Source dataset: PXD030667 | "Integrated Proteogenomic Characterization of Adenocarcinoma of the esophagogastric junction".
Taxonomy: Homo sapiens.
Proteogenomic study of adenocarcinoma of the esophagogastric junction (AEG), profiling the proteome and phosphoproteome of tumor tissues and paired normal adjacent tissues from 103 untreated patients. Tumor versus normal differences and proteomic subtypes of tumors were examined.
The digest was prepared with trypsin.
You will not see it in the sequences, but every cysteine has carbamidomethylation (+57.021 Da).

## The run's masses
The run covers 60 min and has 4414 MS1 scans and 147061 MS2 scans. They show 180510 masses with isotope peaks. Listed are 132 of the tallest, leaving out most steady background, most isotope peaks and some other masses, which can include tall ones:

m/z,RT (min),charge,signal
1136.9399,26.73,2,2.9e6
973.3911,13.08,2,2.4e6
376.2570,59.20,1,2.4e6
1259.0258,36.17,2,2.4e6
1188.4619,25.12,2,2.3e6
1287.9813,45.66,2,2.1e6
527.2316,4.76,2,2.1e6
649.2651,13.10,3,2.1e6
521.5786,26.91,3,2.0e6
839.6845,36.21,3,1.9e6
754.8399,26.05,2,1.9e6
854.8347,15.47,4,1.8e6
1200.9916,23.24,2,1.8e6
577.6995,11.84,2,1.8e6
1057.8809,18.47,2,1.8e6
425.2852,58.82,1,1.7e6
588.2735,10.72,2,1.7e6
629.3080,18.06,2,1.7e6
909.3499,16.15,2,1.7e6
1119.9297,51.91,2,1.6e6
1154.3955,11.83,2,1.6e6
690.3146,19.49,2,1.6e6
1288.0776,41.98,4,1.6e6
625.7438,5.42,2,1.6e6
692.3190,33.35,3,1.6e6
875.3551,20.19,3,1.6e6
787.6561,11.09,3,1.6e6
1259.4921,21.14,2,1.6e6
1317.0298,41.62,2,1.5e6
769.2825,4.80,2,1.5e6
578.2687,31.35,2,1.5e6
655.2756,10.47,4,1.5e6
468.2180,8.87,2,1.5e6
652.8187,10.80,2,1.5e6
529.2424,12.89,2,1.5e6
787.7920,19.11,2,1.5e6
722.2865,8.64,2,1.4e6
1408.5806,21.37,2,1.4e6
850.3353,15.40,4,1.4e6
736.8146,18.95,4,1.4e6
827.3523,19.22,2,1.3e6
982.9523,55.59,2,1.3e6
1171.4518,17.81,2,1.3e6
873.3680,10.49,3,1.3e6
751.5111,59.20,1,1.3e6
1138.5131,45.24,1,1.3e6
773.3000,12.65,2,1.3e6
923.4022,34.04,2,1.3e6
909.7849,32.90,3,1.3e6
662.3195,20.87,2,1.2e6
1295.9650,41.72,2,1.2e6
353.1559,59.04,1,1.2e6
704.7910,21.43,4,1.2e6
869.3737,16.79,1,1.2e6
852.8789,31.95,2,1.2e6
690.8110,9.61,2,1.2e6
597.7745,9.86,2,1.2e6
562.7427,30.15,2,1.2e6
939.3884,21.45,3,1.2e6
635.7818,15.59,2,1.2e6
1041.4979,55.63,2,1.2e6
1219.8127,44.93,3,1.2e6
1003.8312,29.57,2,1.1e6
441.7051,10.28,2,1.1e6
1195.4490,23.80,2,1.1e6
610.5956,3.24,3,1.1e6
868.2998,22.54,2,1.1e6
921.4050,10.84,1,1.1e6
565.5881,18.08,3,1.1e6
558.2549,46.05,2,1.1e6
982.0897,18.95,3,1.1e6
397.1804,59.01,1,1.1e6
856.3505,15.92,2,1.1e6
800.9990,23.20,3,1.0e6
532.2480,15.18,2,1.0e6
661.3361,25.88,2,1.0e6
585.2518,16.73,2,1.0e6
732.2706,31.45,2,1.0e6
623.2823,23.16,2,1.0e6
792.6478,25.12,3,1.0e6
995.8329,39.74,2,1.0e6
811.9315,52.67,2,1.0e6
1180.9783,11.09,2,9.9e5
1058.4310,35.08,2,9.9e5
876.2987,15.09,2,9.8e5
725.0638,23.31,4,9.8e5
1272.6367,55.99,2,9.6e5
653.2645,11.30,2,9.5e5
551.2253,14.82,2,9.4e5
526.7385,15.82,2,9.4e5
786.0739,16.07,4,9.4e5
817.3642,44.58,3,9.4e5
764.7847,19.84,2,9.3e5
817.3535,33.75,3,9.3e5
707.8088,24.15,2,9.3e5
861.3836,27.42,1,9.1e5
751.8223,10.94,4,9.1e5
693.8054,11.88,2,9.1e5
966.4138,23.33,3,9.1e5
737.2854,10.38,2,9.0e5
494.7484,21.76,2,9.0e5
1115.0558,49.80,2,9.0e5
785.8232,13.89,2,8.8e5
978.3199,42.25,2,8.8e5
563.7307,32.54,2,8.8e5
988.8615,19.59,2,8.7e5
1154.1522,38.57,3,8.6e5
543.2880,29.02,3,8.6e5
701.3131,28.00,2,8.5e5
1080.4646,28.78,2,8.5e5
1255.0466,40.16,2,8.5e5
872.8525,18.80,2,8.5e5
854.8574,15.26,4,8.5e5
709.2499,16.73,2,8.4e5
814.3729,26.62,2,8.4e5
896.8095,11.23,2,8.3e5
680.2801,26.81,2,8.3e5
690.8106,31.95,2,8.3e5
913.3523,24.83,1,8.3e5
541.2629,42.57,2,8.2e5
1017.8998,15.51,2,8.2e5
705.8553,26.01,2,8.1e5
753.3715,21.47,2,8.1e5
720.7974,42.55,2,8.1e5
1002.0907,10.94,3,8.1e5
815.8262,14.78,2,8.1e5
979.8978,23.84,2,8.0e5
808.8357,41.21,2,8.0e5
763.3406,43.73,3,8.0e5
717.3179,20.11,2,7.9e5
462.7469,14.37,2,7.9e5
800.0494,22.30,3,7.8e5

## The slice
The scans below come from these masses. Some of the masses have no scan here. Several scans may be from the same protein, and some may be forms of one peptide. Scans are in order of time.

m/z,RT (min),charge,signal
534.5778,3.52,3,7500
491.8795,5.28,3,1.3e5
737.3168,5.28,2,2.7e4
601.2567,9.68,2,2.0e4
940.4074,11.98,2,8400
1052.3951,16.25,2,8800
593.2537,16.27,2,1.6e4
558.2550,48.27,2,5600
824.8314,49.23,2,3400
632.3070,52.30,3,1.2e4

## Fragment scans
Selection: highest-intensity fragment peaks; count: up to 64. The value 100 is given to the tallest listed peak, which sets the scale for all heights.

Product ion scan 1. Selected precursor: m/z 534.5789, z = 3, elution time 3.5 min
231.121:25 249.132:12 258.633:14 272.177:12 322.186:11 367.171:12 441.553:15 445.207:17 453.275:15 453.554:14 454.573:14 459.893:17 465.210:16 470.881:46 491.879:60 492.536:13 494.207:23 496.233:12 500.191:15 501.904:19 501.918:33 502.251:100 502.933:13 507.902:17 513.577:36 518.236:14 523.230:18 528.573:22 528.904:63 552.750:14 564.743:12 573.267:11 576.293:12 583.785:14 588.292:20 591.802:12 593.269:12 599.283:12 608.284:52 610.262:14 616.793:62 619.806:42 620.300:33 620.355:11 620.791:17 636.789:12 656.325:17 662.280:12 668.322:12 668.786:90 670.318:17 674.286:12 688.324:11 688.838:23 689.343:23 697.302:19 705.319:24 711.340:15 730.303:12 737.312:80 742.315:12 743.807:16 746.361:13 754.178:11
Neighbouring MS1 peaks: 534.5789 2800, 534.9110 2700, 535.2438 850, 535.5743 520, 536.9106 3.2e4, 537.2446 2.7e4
Sequences that fit:
- KHGLAHDEM(+15.99)KS(+79.97)PR: fairly high, 90%
Peak identities: 249.132 (b2-NH3), 322.186 (int. LAH), 491.879 (y12³⁺), 501.918 (precursor-H3PO4³⁺), 518.236 (b9²⁺), 528.573 (precursor-H2O³⁺), 528.904 (precursor-NH3³⁺), 616.793 (b11-H3PO4²⁺), 619.806 (y11-H3PO4²⁺), 636.789 (y11-CH4SO²⁺), 668.786 (y11²⁺), 688.324 (y12-H3PO4²⁺), 705.319 (b12-H2O²⁺), 737.312 (y12²⁺)

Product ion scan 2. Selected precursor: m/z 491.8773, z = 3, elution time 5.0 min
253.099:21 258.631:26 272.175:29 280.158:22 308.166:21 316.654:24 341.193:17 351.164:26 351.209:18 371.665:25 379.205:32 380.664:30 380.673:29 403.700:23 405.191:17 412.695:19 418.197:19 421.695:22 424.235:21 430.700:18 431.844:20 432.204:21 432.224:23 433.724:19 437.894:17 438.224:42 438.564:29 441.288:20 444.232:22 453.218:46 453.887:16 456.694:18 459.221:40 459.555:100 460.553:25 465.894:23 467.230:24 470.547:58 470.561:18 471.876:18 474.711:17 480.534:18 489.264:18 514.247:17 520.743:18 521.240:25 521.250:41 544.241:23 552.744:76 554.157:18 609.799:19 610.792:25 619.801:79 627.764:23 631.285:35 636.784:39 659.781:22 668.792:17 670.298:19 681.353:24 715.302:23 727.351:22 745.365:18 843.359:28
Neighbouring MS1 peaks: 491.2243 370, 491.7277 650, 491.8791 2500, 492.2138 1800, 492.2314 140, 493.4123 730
Sequences that fit:
- HGLAHDEM(+15.99)KS(+79.97)PR: high, 99%
Peak identities: 272.175 (y2), 308.166 (b3), 341.193 (y3-H3PO4), 371.665 (b7-H2O²⁺), 379.205 (b4), 380.673 (b7²⁺), 430.700 (y7-H3PO4²⁺), 459.221 (precursor-H3PO4³⁺), 470.547 (precursor-CH4SO³⁺), 552.744 (b10-H3PO4²⁺), 619.801 (y11-H3PO4²⁺), 631.285 (b6), 659.781 (y11-H2O²⁺), 668.792 (y11²⁺), 745.365 (y6-H3PO4), 843.359 (y6)

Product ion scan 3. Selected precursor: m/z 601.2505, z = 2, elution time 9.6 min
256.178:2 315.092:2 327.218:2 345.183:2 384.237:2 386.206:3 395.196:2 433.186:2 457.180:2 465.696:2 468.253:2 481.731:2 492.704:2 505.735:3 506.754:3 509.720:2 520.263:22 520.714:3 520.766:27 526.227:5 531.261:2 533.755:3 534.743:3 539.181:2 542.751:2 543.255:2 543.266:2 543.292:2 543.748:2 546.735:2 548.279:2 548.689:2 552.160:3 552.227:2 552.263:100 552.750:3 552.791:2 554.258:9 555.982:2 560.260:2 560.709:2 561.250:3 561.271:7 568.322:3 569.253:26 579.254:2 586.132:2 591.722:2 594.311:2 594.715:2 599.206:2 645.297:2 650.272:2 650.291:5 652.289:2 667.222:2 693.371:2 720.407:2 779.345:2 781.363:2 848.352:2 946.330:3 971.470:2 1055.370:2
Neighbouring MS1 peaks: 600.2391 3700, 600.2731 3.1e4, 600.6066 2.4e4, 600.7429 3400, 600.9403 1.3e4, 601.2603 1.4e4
Sequences that fit:
- RVS(+79.97)EAEM(+15.99)AGR: fairly high, 90%
Peak identities: 256.178 (b2), 433.186 (y4-NH3), 552.227 (b4), 552.263 (precursor-H3PO4²⁺), 561.250 (y5-H2O), 569.253 (precursor-CH4SO²⁺), 579.254 (y5), 650.291 (y6), 779.345 (y7), 848.352 (y8-H3PO4), 946.330 (y8)

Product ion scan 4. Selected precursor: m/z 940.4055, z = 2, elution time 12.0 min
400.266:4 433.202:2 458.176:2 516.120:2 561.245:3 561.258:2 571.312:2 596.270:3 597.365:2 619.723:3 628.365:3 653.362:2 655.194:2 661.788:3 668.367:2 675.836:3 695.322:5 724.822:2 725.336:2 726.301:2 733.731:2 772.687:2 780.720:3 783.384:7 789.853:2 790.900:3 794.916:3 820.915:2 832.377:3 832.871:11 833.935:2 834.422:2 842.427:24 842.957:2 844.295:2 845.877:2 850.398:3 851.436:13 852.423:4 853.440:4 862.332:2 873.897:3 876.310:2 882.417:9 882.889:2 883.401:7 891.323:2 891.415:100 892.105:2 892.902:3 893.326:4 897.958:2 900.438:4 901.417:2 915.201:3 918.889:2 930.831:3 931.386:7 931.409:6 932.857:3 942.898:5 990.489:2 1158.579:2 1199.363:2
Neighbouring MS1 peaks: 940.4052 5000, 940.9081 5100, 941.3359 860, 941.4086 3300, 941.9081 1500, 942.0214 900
Sequences that fit:
- TDSEKPFRGS(+79.97)QS(+79.97)PKR: medium, 70%
- TDS(+79.97)EKPFRGSQS(+79.97)PKR: very low, 20%
The fragments leave the site open.
Peak identities (first sequence): 400.266 (y3), 561.258 (b5), 695.322 (y5), 783.384 (y13-H3PO4²⁺), 832.377 (y13²⁺), 844.295 (y6-H2O), 862.332 (y6), 891.415 (precursor-H3PO4²⁺), 931.409 (precursor-H2O²⁺)

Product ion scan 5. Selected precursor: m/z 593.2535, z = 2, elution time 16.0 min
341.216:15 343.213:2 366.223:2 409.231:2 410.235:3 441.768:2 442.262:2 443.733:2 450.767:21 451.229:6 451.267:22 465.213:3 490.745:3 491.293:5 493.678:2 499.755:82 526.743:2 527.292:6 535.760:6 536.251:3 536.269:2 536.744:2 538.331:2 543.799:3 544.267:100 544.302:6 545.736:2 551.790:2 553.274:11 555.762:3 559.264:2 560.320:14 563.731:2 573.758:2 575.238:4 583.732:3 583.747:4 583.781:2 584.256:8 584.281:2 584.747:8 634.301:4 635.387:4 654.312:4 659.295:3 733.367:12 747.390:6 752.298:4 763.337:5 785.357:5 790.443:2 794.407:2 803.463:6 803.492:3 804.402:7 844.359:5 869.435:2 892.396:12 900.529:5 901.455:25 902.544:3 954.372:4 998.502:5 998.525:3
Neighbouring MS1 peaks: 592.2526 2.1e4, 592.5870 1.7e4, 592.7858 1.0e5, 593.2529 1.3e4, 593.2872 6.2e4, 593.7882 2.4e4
Sequences that fit:
- RVS(+79.97)EAEMAGR: high, 99%
Peak identities: 544.267 (precursor-H3PO4²⁺), 584.256 (precursor-H2O²⁺), 584.747 (precursor-NH3²⁺), 634.301 (y6), 654.312 (b6-H3PO4), 752.298 (b6), 763.337 (y7), 785.357 (b7-H3PO4), 954.372 (b8)

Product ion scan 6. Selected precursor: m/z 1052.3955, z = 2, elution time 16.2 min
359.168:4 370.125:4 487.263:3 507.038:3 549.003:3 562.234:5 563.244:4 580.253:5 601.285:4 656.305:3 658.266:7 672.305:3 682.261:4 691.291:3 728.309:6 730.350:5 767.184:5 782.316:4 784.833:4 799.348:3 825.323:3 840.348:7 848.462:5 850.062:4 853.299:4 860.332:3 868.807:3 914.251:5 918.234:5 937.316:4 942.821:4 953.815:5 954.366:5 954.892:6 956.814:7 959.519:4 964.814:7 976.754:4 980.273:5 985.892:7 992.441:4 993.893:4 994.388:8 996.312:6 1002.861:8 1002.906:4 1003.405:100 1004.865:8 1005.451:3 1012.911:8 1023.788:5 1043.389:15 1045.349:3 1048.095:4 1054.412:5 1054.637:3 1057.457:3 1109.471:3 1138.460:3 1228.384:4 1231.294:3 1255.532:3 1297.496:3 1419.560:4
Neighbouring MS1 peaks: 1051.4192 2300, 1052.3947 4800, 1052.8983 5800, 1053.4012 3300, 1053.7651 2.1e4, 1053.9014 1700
Sequences that fit:
- RVTEDS(+79.97)EEEEEEEEER: fairly high, 90%
Peak identities: 601.285 (b5), 658.266 (b11-H3PO4²⁺), 691.291 (y5), 799.348 (b7-H3PO4), 956.814 (b15-NH3²⁺), 1003.405 (precursor-H3PO4²⁺), 1043.389 (precursor-H2O²⁺), 1057.457 (b9-H3PO4)

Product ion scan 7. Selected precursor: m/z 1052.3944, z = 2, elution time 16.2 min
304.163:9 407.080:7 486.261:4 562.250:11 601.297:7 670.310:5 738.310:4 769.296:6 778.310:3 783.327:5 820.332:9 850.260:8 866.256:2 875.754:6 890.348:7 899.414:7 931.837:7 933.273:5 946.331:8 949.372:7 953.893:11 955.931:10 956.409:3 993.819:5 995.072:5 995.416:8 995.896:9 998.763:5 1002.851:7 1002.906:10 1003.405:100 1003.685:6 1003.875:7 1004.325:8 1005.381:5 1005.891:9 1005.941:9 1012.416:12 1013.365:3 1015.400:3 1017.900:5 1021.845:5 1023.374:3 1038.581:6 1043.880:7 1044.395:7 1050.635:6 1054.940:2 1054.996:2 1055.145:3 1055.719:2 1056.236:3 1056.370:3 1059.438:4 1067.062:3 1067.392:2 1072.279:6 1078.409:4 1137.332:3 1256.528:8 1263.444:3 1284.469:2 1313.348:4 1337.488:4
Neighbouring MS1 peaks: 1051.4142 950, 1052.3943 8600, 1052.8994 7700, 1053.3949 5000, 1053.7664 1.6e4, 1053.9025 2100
Sequences that fit:
- RVTEDS(+79.97)EEEEEEEEER: high, 99%
Peak identities: 304.163 (y2), 486.261 (b4), 562.250 (y4), 601.297 (b5), 670.310 (b6-H3PO4), 820.332 (y6), 949.372 (y7), 1003.405 (precursor-H3PO4²⁺), 1043.880 (precursor-NH3²⁺), 1078.409 (y8), 1284.469 (b10)

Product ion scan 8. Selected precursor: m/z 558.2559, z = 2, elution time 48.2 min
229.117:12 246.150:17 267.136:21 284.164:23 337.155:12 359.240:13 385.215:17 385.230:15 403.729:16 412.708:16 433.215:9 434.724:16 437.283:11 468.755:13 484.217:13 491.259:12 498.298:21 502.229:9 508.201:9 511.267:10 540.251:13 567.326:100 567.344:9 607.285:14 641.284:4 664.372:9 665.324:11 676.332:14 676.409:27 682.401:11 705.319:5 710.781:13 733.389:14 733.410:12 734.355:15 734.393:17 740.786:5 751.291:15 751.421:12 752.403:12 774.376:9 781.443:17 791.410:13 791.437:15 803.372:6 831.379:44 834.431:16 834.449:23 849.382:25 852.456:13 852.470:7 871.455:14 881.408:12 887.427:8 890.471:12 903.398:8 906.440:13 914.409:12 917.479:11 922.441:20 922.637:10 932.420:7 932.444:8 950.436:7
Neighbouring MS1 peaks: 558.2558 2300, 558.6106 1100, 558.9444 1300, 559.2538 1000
Sequences that fit:
- RIDIS(+79.97)PSTF: high, 99%
Peak identities: 267.136 (y2), 284.164 (b5-H3PO4²⁺), 385.215 (b3), 433.215 (y4-H2O), 498.298 (b4), 567.326 (b5-H3PO4), 664.372 (b6-H3PO4), 751.421 (b7-H3PO4), 831.379 (b7-H2O), 849.382 (b7), 852.456 (b8-H3PO4), 932.420 (b8-H2O), 950.436 (b8)

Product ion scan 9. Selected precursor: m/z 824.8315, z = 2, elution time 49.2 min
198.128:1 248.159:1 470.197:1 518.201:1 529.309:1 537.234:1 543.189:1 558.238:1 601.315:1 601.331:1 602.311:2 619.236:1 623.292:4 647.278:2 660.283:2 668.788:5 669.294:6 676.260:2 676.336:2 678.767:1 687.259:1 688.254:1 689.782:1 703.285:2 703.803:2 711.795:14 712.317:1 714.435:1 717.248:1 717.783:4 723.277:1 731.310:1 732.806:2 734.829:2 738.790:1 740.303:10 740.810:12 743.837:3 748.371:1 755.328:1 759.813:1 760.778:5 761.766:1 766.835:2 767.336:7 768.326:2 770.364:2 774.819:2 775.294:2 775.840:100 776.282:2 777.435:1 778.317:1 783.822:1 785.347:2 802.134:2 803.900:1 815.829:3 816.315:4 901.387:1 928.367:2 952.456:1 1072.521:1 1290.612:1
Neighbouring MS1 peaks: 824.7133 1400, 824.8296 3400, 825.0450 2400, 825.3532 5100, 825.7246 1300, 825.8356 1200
Sequences that fit: not identified

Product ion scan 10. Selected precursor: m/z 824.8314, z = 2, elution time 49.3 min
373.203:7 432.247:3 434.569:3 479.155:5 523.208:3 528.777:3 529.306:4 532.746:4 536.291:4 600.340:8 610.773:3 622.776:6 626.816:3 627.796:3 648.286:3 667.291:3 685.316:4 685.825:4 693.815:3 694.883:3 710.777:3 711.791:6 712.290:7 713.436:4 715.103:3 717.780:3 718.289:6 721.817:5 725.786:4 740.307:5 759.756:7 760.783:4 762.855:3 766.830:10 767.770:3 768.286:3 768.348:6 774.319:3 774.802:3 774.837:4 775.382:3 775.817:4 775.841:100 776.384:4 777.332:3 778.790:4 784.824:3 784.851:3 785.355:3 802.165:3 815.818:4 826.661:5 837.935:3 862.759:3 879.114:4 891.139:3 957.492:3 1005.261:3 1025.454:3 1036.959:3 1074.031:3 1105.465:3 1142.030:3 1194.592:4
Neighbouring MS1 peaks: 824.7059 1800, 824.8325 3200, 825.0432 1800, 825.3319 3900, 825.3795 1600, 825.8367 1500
Sequences that fit:
- M(+15.99)DS(+79.97)FDEDLARPSGL: medium, 80%
Peak identities: 373.203 (y4), 479.155 (b4-H3PO4), 529.306 (y5), 600.340 (y6), 775.841 (precursor-H3PO4²⁺), 815.818 (precursor-H2O²⁺), 957.492 (y9)

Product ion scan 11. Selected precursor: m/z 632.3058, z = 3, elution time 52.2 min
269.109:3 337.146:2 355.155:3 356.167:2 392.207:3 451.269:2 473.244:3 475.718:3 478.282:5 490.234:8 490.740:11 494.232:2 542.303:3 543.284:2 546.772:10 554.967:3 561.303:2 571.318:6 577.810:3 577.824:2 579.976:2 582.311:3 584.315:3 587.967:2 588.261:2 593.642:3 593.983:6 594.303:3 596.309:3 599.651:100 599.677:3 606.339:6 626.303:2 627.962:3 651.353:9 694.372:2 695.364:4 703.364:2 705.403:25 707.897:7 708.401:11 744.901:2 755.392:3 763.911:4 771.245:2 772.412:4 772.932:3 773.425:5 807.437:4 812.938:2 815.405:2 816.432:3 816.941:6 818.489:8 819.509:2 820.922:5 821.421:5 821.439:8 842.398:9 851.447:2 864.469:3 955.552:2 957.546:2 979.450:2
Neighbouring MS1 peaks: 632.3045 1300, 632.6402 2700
Sequences that fit:
- S(+79.97)PSELFAQHIVTIVHH: fairly high, 95%
Peak identities: 392.207 (y3), 451.269 (int. HIVT), 478.282 (y8²⁺), 490.234 (b9-H3PO4²⁺), 542.303 (y9²⁺), 546.772 (b10-H3PO4²⁺), 577.824 (y10²⁺), 596.309 (b11-H3PO4²⁺), 599.651 (precursor-H3PO4³⁺), 606.339 (y5), 626.303 (precursor-H2O³⁺), 651.353 (y11²⁺), 703.364 (b13-H3PO4²⁺), 705.403 (y6), 707.897 (y12²⁺), 708.401 (y12²⁺ isotope), 763.911 (y13-NH3²⁺), 772.412 (y13²⁺), 807.437 (y14-NH3²⁺), 818.489 (y7), 821.439 (b15-H3PO4²⁺), 842.398 (b8-H3PO4), 864.469 (y15²⁺), 955.552 (y8), 979.450 (b9-H3PO4)

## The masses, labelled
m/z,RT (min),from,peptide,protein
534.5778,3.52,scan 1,KHGLAHDEM(+15.99)KS(+79.97)PR,THRAP3
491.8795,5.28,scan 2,HGLAHDEM(+15.99)KS(+79.97)PR,THRAP3
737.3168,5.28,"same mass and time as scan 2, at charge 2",HGLAHDEM(+15.99)KS(+79.97)PR,THRAP3
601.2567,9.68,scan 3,RVS(+79.97)EAEM(+15.99)AGR,FBLN2
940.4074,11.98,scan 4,TDSEKPFRGS(+79.97)QS(+79.97)PKR (site uncertain),THRAP3
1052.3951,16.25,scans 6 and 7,RVTEDS(+79.97)EEEEEEEEER,FBLN2
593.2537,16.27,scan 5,RVS(+79.97)EAEMAGR,FBLN2
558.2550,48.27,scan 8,RIDIS(+79.97)PSTF,THRAP3
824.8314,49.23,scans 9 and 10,M(+15.99)DS(+79.97)FDEDLARPSGL (uncertain),"THRAP3, if the peptide is right"
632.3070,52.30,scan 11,S(+79.97)PSELFAQHIVTIVHH,THRAP3

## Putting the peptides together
- Scans 1, 2, 4, 8 and 11: 5 peptides of Thyroid hormone receptor-associated protein 3 (THRAP3, Q9Y2W1). These scans cover residues 397-411, 622-637, 678-686 and 688-700 of its 955 residues. Scan 10 may belong here too.
- Scans 3, 5, 6 and 7: 2 peptides of Fibulin-2 (FBLN2, P98095). These scans cover residues 272-287 and 576-585 of its 1184 residues.